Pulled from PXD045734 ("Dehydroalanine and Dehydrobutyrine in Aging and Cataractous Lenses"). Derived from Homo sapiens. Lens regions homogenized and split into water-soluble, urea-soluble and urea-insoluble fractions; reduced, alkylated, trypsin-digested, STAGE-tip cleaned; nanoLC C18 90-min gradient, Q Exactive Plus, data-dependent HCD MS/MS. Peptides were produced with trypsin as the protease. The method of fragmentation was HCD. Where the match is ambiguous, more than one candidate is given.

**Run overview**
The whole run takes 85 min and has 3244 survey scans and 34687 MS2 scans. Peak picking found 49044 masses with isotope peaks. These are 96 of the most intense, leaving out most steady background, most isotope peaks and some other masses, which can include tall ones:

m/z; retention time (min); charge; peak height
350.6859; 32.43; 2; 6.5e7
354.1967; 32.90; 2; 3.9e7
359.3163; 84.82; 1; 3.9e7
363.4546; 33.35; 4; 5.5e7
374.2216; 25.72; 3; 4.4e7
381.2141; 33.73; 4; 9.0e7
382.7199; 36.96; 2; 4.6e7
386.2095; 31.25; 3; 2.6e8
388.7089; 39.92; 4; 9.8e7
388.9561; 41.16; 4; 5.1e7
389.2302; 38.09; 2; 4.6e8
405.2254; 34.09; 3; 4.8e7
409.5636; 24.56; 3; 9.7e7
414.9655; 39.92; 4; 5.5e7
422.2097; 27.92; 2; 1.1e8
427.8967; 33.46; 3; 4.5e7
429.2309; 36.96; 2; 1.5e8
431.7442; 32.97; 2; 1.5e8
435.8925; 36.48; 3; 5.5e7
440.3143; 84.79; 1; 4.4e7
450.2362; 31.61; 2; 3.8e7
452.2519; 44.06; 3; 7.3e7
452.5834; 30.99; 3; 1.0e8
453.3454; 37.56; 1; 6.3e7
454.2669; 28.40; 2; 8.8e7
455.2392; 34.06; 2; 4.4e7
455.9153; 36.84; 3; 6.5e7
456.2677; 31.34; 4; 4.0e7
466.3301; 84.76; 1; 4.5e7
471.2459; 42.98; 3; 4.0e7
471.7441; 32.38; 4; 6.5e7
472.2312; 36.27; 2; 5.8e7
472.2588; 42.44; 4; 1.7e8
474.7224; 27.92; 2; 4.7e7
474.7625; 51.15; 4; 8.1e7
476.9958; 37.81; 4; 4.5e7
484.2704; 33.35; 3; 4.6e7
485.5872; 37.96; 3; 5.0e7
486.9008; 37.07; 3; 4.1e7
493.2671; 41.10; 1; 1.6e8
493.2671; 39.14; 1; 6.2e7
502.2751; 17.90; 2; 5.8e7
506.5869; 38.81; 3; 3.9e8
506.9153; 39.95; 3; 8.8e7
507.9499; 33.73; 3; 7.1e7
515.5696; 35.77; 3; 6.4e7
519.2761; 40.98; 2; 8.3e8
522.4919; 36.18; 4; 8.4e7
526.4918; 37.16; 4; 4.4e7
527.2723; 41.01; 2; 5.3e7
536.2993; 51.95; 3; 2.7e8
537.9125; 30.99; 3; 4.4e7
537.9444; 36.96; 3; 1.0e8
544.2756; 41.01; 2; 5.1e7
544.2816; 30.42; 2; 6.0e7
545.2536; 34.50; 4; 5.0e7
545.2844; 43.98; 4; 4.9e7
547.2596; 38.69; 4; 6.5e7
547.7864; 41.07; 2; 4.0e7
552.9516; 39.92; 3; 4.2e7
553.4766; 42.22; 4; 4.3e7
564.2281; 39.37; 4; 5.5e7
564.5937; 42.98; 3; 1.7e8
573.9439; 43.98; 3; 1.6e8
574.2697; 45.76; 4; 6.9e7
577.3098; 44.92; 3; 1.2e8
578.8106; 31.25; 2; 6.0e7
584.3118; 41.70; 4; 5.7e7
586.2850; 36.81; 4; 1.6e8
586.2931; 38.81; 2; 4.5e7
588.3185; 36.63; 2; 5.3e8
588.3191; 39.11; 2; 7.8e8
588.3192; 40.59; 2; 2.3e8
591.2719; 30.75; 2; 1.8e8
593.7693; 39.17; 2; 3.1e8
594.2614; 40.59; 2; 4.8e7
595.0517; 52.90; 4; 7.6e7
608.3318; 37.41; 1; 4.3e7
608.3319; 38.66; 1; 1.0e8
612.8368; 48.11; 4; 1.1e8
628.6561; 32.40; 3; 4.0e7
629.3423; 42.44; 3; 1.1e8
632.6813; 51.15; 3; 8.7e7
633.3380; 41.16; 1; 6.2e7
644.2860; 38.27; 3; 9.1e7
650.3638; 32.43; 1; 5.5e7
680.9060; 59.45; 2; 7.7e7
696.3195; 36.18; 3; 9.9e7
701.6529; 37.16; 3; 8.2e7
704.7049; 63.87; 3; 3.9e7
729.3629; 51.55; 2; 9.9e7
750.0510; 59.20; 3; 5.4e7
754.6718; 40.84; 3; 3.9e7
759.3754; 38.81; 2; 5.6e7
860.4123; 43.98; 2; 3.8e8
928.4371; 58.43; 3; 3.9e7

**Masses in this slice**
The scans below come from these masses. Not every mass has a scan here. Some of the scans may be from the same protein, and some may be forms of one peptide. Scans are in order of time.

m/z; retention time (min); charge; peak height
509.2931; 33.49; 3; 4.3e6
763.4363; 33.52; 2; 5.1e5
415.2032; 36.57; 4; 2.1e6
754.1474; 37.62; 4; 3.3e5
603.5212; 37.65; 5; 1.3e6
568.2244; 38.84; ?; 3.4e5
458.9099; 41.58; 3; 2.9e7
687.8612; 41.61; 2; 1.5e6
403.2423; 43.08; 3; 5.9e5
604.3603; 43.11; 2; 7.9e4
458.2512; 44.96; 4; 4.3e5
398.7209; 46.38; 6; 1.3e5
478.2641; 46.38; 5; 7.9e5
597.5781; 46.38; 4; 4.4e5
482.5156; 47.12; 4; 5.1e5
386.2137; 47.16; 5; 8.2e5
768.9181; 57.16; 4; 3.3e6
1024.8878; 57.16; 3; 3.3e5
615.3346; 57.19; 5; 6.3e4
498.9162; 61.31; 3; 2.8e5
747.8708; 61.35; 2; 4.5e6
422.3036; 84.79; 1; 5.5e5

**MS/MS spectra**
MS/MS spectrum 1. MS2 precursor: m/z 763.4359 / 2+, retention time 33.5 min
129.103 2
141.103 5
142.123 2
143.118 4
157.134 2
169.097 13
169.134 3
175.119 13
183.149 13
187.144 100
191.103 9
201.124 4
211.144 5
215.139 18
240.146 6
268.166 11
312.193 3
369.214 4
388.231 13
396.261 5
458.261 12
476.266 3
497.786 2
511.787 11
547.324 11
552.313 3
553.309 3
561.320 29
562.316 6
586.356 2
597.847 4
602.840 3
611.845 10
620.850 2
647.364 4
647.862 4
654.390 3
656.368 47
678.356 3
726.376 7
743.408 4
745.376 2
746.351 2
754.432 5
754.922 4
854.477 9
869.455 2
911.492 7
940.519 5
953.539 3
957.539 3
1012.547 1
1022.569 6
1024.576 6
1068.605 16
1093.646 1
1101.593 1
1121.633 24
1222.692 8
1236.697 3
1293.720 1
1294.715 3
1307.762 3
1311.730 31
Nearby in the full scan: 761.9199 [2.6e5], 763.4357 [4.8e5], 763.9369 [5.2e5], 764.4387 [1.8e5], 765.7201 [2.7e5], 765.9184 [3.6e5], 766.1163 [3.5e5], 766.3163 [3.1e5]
Fragment assignments: y2 +TA 191.103, y5 +PAV 458.261, y6 +K 586.356, y10 1101.593, y12 +PI 1311.730, y12²⁺ 656.368, b2 +TI 215.139, b3 +P 312.193, b8 940.519, b9 +K 1068.605, b11 +PA 1236.697, y12-H2O 1293.720, y12-H2O²⁺ 647.364, y12-NH3²⁺ 647.862, a2 187.144, precursor-H2O²⁺ 754.432, precursor-NH3²⁺ 754.922, int PA-CO 141.103, int PA 169.097, int IP-CO 183.149, int VT 201.124, int IP 211.144, int PAV 268.166, int PAVT 369.214, int KPAV 396.261, int PITREE 726.376
Rank 1: TIPITREEKPAVTA
Estimated confidence: confident
Source protein: Alpha-crystallin B chain (CRYAB, P02511)

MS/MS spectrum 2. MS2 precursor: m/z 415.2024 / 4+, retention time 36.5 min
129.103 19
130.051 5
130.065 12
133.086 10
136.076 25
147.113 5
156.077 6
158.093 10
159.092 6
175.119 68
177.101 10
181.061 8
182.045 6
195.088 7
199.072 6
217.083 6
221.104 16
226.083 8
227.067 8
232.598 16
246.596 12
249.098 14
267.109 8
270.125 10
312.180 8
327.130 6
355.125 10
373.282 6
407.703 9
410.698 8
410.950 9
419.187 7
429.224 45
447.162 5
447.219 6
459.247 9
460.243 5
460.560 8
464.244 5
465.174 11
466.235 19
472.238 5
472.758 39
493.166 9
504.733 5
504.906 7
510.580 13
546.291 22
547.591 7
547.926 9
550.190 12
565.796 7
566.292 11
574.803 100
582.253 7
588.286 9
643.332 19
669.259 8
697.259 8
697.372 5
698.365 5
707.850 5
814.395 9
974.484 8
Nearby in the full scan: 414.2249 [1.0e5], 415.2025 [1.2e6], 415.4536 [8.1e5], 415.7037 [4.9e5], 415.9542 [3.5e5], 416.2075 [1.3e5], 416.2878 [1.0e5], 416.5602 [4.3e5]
Fragment assignments: y1 +R 175.119, y2 +H 312.180, y3 +F 459.247, y4 +E 588.286, y7²⁺ +ISR 472.758, y8²⁺ +F 546.291, y9²⁺ +G 574.803, y10²⁺ +H 643.332, y10³⁺ 429.224, y11²⁺ +E 707.850, y11³⁺ 472.238, y12³⁺ +D 510.580, y1-NH3 158.093, y6-NH3 814.395, y6-NH3²⁺ 407.703, y7-NH3²⁺ 464.244, y9-H2O²⁺ 565.796, y9-NH3²⁺ 566.292, b2-H2O 226.083, b2-NH3 227.067, b3-H2O 355.125, b4-NH3 493.166, b4-H2O²⁺ 246.596, b5-NH3 550.190, b6-NH3 697.259, precursor-H2O⁴⁺ 410.698, int HG 195.088, int EH-H2O 249.098, int EH 267.109, precursor-H2O⁴⁺ iso1 410.950
Rank 1: QDEHGFISREFHR
Estimated confidence: confident
Source protein: Alpha-crystallin B chain (CRYAB, P02511)

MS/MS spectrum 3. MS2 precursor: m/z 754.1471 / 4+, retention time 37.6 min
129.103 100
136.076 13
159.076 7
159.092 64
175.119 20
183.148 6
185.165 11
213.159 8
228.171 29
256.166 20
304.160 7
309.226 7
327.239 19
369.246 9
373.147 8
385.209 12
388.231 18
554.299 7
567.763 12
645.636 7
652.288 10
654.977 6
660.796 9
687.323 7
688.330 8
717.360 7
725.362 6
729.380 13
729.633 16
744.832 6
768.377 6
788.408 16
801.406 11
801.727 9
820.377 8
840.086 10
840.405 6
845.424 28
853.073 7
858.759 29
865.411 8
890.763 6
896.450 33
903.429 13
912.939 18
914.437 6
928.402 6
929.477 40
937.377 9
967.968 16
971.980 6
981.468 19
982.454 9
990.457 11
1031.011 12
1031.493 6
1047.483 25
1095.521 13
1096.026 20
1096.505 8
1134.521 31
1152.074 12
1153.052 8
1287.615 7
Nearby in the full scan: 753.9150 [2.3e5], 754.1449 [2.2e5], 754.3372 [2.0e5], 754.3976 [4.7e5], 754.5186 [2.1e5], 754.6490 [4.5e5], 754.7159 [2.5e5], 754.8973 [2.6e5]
Fragment assignments: y1 +R 175.119, y7 845.424, y11²⁺ 687.323, y13²⁺ +HE 820.377, y15²⁺ +GK 912.939, y16²⁺ +H 981.468, y17²⁺ +V 1031.011, y18²⁺ +E 1095.521, y19²⁺ +I 1152.074, y19³⁺ 768.377, y20³⁺ +V 801.406, y22²⁺ +GD 1287.615, y22³⁺ 858.759, y23³⁺ +L 896.450, y24³⁺ +V 929.477, y25⁴⁺ +K 729.380, b2 +VK 228.171, b3 +V 327.239, b3-H2O 309.226, int VLGD 385.209, y25⁴⁺ iso1 729.633, y18²⁺ iso1 1096.026
Rank 1: VKVLGDVIEVHGKHEERQDEHGFISR
Estimated confidence: confident
Source protein: Alpha-crystallin B chain (CRYAB, P02511)

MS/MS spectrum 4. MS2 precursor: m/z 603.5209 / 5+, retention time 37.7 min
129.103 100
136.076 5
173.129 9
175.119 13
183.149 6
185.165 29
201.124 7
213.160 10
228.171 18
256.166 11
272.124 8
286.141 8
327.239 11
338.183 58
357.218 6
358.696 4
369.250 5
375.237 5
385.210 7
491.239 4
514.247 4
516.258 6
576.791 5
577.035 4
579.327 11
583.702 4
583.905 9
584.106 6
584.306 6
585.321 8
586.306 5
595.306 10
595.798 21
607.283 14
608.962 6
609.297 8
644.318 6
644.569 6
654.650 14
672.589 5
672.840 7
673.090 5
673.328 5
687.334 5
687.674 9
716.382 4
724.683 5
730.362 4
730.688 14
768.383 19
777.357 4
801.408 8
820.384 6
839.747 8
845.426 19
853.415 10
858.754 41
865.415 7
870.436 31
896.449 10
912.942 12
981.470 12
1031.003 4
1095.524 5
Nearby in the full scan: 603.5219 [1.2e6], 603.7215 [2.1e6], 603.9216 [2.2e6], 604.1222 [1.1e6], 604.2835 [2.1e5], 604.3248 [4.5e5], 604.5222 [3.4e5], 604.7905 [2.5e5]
Same neutral mass as scan 3, in a different charge state and at about the same time. The peaks in common include that scan's y15²⁺, y16²⁺, y17²⁺, y18²⁺, y19³⁺, y20³⁺, y22³⁺ and y23³⁺.
Fragment assignments: y1 +R 175.119, y3 +IS 375.237, y5 +GF 579.327, y6 +H 716.382, y6²⁺ 358.696, y7 +E 845.426, y11²⁺ 687.334, y13²⁺ +HE 820.384, y15²⁺ +GK 912.942, y15³⁺ 608.962, y16²⁺ +H 981.470, y16³⁺ 654.650, y17²⁺ +V 1031.003, y17³⁺ 687.674, y18²⁺ +E 1095.524, y18³⁺ 730.688, y19³⁺ +I 768.383, y20³⁺ +V 801.408, y21³⁺ +D 839.747, y22³⁺ +G 858.754, y23³⁺ +L 896.449, y25⁵⁺ +KV 583.702, b2 +VK 228.171, b3 +V 327.239, int GDV 272.124, int LGD 286.141, int VLGD 385.210, y25⁵⁺ iso1 583.905, y25⁵⁺ iso2 584.106, y25⁵⁺ iso3 584.306, y15³⁺ iso1 609.297
Rank 1: VKVLGDVIEVHGKHEERQDEHGFISR
Estimated confidence: confident
Source protein: Alpha-crystallin B chain (CRYAB, P02511)

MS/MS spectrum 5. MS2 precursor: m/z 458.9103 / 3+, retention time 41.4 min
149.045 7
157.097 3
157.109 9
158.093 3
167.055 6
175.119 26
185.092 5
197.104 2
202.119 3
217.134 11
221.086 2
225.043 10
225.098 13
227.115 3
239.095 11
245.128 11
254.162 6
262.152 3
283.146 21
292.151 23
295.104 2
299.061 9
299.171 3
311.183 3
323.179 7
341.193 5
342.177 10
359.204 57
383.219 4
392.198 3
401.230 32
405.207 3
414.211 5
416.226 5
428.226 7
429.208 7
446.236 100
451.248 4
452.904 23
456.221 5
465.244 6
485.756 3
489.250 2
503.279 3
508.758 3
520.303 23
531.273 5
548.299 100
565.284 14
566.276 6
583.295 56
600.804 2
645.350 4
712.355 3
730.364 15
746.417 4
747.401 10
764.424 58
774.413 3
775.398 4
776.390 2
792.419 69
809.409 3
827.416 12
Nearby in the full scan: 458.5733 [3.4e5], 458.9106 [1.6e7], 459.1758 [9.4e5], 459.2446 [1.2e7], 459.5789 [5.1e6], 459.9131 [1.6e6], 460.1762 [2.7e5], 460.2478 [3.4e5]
Fragment assignments: y1 +R 175.119, y2 +S 262.152, y3 +P 359.204, y4 +S 446.236, y5 +H 583.295, y5²⁺ 292.151, y6 +F 730.364, y7 +P 827.416, y7²⁺ 414.211, b2 +RP 254.162, b3 +F 401.230, b4 +F 548.299, b5 +P 645.350, b5²⁺ 323.179, b6 +F 792.419, b7²⁺ +H 465.244, b8²⁺ +S 508.758, b10²⁺ +PS 600.804, y1-H2O 157.109, y1-NH3 158.093, y2-NH3 245.128, y3-H2O 341.193, y3-NH3 342.177, y4-H2O 428.226, y4-NH3 429.208, y5-H2O 565.284, y5-H2O²⁺ 283.146, y6-H2O 712.355, y7-H2O 809.409, y7-H2O²⁺ 405.207, b3-H2O 383.219, b4-NH3 531.273, b6-H2O 774.413, b6-NH3 775.398, a4 520.303, a6 764.424, precursor-H2O³⁺ 452.904, int SP-CO 157.097, int SP 185.092, int HS-CO 197.104, int HS 225.098, int PFF 392.198, int PFFP 489.250, int PFHSP 566.276
Rank 1: RPFFPFHSPSR
Estimated confidence: confident
Source protein: Alpha-crystallin B chain (CRYAB, P02511)

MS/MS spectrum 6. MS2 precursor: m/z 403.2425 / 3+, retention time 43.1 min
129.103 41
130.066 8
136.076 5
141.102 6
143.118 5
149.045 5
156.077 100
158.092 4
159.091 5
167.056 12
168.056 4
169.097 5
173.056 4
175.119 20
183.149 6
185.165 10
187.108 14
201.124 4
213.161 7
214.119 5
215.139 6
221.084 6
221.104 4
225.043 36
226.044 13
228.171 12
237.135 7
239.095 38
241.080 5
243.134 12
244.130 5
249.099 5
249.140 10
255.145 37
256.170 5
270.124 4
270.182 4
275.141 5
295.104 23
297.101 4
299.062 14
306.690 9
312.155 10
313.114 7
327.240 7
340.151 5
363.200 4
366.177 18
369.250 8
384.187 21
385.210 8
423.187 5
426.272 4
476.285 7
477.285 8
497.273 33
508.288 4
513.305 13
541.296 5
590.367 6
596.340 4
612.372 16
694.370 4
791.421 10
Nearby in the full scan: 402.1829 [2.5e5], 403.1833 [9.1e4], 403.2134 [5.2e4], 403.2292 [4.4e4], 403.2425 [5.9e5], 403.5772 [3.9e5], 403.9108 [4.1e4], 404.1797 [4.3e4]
Relative to scan 3, this peptide measures about 1805.85 Da lighter. Recurring here: scan 3's b2 and b3. Shifted by that mass, divided by the ion's charge: scan 3's y19²⁺ to 249.140 (y4²⁺ here).
Fragment assignments: y1 +H 156.077, y2 +V 255.145, y3 +E 384.187, y4 +I 497.273, y4²⁺ 249.140, y5 +V 596.340, b2 +VK 228.171, b3 +V 327.240, b6 +LGD 612.372, b6²⁺ 306.690, b9²⁺ +VIE 477.285, y2-H2O 237.135, y3-H2O 366.177, int VLG 270.182, int VLGD 385.210
Rank 1: VKVLGDVIEVH
Estimated confidence: confident
Source protein: Alpha-crystallin B chain (CRYAB, P02511)

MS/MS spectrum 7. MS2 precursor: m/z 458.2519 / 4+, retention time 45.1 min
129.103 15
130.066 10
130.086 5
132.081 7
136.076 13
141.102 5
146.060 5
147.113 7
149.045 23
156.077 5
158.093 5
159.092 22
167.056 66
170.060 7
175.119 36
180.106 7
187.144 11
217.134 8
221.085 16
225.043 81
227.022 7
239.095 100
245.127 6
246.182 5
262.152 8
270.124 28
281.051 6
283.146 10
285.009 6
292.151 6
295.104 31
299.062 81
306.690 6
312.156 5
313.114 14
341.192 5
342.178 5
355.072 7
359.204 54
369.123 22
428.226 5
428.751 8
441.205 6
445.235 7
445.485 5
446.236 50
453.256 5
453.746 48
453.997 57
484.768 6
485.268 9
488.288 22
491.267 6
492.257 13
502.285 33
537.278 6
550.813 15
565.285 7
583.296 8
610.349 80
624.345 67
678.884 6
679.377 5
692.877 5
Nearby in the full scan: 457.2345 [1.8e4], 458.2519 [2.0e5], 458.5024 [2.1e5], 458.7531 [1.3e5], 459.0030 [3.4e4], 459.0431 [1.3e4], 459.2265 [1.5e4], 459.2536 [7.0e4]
Compared with scan 5, this peptide measures about 455.27 Da heavier. The peaks in common include that scan's y1, y2, y3, y4, y5 and y5²⁺. Moved by the same mass, divided by the ion's charge: scan 5's b5²⁺ to 550.813 (b8²⁺ here), b7²⁺ to 692.877 (b10²⁺ here).
Fragment assignments: y1 +R 175.119, y2 +S 262.152, y3 +P 359.204, y3²⁺ 180.106, y4 +S 446.236, y5 +H 583.296, y5²⁺ 292.151, b4²⁺ 306.690, b6²⁺ +PF 428.751, b7²⁺ +F 502.285, b8²⁺ +P 550.813, b9²⁺ +F 624.345, b10²⁺ +H 692.877, b11³⁺ +S 491.267, y1-NH3 158.093, y2-NH3 245.127, y3-H2O 341.192, y3-NH3 342.178, y4-H2O 428.226, y5-H2O 565.285, y5-H2O²⁺ 283.146, precursor-H2O⁴⁺ 453.746, precursor-NH3⁴⁺ 453.997, immonium W 159.092
Rank 1: WIRRPFFPFHSPSR
Estimated confidence: confident
Source protein: Alpha-crystallin B chain (CRYAB, P02511)

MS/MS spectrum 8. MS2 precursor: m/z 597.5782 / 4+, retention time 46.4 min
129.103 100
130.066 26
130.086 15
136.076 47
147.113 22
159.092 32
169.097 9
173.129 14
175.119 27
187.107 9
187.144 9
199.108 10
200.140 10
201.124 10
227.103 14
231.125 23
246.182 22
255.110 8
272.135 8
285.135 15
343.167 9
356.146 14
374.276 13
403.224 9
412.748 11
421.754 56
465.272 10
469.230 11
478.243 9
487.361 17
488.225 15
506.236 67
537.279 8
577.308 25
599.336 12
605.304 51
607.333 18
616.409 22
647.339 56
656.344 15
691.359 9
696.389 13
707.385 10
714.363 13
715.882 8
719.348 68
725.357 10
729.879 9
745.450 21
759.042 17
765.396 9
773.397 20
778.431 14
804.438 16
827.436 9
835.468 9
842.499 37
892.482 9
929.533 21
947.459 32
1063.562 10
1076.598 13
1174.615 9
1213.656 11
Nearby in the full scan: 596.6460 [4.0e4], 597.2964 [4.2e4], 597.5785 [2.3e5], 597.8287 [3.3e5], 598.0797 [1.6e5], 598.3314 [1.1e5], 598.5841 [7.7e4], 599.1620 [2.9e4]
Fragment assignments: y1 +K 147.113, y2 +V 246.182, y3 +K 374.276, y4 +L 487.361, y5 +E 616.409, y6 +E 745.450, y7 +P 842.499, y7²⁺ 421.754, y8 +S 929.533, y8²⁺ 465.272, y9 +F 1076.598, y10 +H 1213.656, y10²⁺ 607.333, y13²⁺ +DVK 778.431, b2 +DR 272.135, b4 +FS 506.236, b5 +V 605.304, b6 +N 719.348, b8 +LD 947.459, b10 +VK 1174.615, b11²⁺ +H 656.344, b12²⁺ +F 729.879, b13²⁺ +S 773.397, y1-H2O 129.103, y1-NH3 130.086, y7-H2O²⁺ 412.748, b2-NH3 255.110, b4-H2O 488.225, b11-H2O²⁺ 647.339, a4 478.243, a5 577.308, int SV-H2O 169.097, int SV 187.107, int PE-CO 199.108, int PE 227.103, int HF 285.135, int PEE 356.146, int PEEL 469.230, int PEELKV 696.389
Rank 1: DRFSVNLDVKHFSPEELKVK
Estimated confidence: confident
Source protein: Alpha-crystallin B chain (CRYAB, P02511)

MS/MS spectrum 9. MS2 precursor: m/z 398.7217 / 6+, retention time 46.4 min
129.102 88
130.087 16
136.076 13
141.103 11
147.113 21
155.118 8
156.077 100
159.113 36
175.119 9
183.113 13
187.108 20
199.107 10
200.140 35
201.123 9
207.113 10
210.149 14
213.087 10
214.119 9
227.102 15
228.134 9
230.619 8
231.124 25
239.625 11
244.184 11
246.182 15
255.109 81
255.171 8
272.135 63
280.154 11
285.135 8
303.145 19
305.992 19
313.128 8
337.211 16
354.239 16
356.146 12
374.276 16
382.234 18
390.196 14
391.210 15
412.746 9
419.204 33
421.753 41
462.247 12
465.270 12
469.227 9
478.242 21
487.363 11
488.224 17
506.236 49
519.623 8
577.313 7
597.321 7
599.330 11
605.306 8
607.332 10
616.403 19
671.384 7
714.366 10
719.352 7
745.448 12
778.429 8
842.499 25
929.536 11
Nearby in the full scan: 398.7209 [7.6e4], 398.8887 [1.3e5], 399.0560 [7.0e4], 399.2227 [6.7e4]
The same neutral mass as scan 8, in a different charge state and at about the same time. The peaks in common include that scan's y5, y6, y7, y7²⁺, y8, y8²⁺, y10²⁺ and y13²⁺.
Fragment assignments: y1 +K 147.113, y2 +V 246.182, y3 +K 374.276, y4 +L 487.363, y4²⁺ 244.184, y5 +E 616.403, y6 +E 745.448, y7 +P 842.499, y7²⁺ 421.753, y8 +S 929.536, y8²⁺ 465.270, y10²⁺ +HF 607.332, y11²⁺ +K 671.384, y13²⁺ +DV 778.429, b2 +DR 272.135, b3 +F 419.204, b4 +S 506.236, b5 +V 605.306, b6 +N 719.352, y1-H2O 129.102, y1-NH3 130.087, y7-H2O²⁺ 412.746, b2-NH3 255.109, b4-H2O 488.224, a3 391.210, a4 478.242, a5 577.313, int SV-CO 159.113, int SV 187.108, int PE-CO 199.107, int NL-CO 200.140, int VN 214.119, int PE 227.102, int NL 228.134, int HF 285.135, int PEE 356.146, int PEEL 469.227
Rank 1: DRFSVNLDVKHFSPEELKVK
Estimated confidence: confident
Source protein: Alpha-crystallin B chain (CRYAB, P02511)

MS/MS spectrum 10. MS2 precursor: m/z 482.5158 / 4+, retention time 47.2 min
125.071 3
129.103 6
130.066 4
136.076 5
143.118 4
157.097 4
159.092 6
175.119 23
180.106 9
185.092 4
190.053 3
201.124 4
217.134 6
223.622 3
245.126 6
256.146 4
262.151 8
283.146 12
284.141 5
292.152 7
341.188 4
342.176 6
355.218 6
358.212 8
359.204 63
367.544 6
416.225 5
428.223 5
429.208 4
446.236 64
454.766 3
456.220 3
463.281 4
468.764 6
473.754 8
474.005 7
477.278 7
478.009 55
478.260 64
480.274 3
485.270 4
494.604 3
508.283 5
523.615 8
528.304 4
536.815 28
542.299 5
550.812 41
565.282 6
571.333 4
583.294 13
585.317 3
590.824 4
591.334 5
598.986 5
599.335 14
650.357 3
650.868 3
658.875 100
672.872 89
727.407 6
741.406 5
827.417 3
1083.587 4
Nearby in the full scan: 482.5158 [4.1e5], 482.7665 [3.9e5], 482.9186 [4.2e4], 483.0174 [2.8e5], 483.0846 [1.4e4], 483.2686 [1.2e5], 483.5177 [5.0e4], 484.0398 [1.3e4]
Against scan 7, the neutral mass is about 97.06 Da heavier. Shared peaks include scan 7's y1, y2, y3, y3²⁺, y4, y5 and y5²⁺. Moved by the same mass, divided by the ion's charge: that scan's b4²⁺ to 355.218 (b5²⁺ here), b6²⁺ to 477.278 (b7²⁺ here), b7²⁺ to 550.812 (b8²⁺ here), b8²⁺ to 599.335 (b9²⁺ here), b9²⁺ to 672.872 (b10²⁺ here).
Fragment assignments: y1 +R 175.119, y2 +S 262.151, y3 +P 359.204, y3²⁺ 180.106, y4 +S 446.236, y4²⁺ 223.622, y5 +H 583.294, y5²⁺ 292.152, y7 +PF 827.417, b2 +PW 284.141, b5²⁺ +IRR 355.218, b7²⁺ +PF 477.278, b8²⁺ +F 550.812, b8³⁺ 367.544, b9²⁺ +P 599.335, b10²⁺ +F 672.872, b11²⁺ +H 741.406, b11³⁺ 494.604, b12³⁺ +S 523.615, y2-NH3 245.126, y3-NH3 342.176, y4-H2O 428.223, y4-NH3 429.208, y5-H2O 565.282, y5-H2O²⁺ 283.146, b7-NH3²⁺ 468.764, b8-NH3 1083.587, b8-NH3²⁺ 542.299, b9-NH3²⁺ 590.824, a2 256.146, precursor-H2O⁴⁺ 478.009, precursor-NH3⁴⁺ 478.260, int SP-CO 157.097, int SP 185.092, immonium W 159.092
Rank 1: PWIRRPFFPFHSPSR
Estimated confidence: confident
Source protein: Alpha-crystallin B chain (CRYAB, P02511)

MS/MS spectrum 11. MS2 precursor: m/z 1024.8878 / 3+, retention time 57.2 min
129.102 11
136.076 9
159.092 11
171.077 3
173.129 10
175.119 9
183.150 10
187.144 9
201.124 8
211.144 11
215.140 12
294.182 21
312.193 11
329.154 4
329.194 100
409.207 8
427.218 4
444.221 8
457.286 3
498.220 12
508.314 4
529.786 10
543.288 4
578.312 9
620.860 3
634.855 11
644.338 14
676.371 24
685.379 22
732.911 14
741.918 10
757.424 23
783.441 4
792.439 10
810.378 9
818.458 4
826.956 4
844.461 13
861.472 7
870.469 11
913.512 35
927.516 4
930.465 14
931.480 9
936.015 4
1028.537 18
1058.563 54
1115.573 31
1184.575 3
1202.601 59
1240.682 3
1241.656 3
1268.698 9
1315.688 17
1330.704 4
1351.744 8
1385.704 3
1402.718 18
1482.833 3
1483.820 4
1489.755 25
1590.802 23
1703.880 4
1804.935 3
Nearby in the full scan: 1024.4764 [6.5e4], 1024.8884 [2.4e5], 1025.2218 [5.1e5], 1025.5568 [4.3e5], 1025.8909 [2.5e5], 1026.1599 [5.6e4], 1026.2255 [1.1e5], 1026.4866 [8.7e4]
Fragment assignments: y1 +R 175.119, y3 +GP 329.194, y4 +N(deam) 444.221, y5 +V 543.288, y6 +T 644.338, y7 +L 757.424, y9 +GV 913.512, y10 +D 1028.537, y11 +S 1115.573, y12 +S 1202.601, y13 +L 1315.688, y14 +S 1402.718, y15 +S 1489.755, y16 +T 1590.802, y17 +I 1703.880, y18 +T 1804.935, b7 844.461, b9 +VD 1058.563, b9²⁺ 529.786, b10²⁺ +P 578.312, b11 +L 1268.698, b11²⁺ 634.855, b12²⁺ +T 685.379, b13 +I 1482.833, b13²⁺ 741.918, b14²⁺ +T 792.439, b17²⁺ +SSL 936.015, y14-NH3 1385.704, b12-H2O 1351.744, b12-H2O²⁺ 676.371, b13-H2O²⁺ 732.911, b14-H2O²⁺ 783.441, b15-H2O²⁺ 826.956, b16-H2O²⁺ 870.469, int SL-CO 173.129, int IP-CO 183.150, int LT-CO 187.144, int SL 201.124, int IP 211.144, int LT 215.140, int PLT-H2O 294.182, int PLT 312.193, int DPLT 427.218, int PADVD 498.220, immonium Y 136.076
Rank 1: KYRIPADVDPLTITSSLSSDGVLTVN(deam)GPR
Estimated confidence: confident
Source protein: Alpha-crystallin B chain (CRYAB, P02511)

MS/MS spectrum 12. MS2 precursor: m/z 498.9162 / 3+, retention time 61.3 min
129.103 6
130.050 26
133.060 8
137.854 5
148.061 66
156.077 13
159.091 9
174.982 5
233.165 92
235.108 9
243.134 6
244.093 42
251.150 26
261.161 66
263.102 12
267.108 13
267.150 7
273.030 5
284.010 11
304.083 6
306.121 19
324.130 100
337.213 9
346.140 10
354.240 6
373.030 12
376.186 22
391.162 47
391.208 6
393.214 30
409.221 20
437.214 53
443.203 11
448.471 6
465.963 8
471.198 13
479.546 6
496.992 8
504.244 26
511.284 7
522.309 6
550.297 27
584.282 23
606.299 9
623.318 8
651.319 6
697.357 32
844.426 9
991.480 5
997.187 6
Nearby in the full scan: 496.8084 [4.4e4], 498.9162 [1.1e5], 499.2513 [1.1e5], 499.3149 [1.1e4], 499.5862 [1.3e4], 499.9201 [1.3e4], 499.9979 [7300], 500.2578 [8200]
Fragment assignments: y1 +E 148.061, y4 +HLL 511.284, y6 +GE 697.357, y7 +F 844.426, y8 +F 991.480, b2 +LF 261.161, b3 +D 376.186, b4 +Q 504.244, b5 +F 651.319, y1-H2O 130.050, y2-H2O 243.134, a2 233.165, a5 623.318, int GEH-H2O 306.121, int GEH 324.130, int FDQ 391.162, int GEHL 437.214, int FGEH 471.198
Rank 1: LFDQFFGEHLLE
Estimated confidence: confident
Source protein: Alpha-crystallin B chain (CRYAB, P02511)

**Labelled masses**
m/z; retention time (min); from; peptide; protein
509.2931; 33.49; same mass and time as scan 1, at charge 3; TIPITREEKPAVTA; CRYAB
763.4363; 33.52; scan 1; TIPITREEKPAVTA; CRYAB
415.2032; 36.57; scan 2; QDEHGFISREFHR; CRYAB
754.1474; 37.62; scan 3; VKVLGDVIEVHGKHEERQDEHGFISR; CRYAB
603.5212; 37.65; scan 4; VKVLGDVIEVHGKHEERQDEHGFISR; CRYAB
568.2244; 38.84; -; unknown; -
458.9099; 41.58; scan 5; RPFFPFHSPSR; CRYAB
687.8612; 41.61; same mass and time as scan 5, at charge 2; RPFFPFHSPSR; CRYAB
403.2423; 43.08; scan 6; VKVLGDVIEVH; CRYAB
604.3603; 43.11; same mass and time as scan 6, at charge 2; VKVLGDVIEVH; CRYAB
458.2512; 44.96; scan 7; WIRRPFFPFHSPSR; CRYAB
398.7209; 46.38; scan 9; DRFSVNLDVKHFSPEELKVK; CRYAB
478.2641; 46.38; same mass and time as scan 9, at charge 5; DRFSVNLDVKHFSPEELKVK; CRYAB
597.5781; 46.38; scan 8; DRFSVNLDVKHFSPEELKVK; CRYAB
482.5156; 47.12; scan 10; PWIRRPFFPFHSPSR; CRYAB
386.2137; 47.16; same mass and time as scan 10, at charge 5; PWIRRPFFPFHSPSR; CRYAB
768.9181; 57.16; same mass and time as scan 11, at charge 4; KYRIPADVDPLTITSSLSSDGVLTVN(deam)GPR; CRYAB
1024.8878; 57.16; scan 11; KYRIPADVDPLTITSSLSSDGVLTVN(deam)GPR; CRYAB
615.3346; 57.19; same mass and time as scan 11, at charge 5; KYRIPADVDPLTITSSLSSDGVLTVN(deam)GPR; CRYAB
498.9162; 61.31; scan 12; LFDQFFGEHLLE; CRYAB
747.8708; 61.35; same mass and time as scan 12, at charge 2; LFDQFFGEHLLE; CRYAB
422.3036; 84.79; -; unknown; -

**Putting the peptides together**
- Scans 1, 2, 3, 4, 5, 6, 7, 8, 9, 10, 11 and 12: 10 peptides of Alpha-crystallin B chain (CRYAB, P02511). These scans cover residues 8-34, 73-149 and 158-171 of its 175 residues.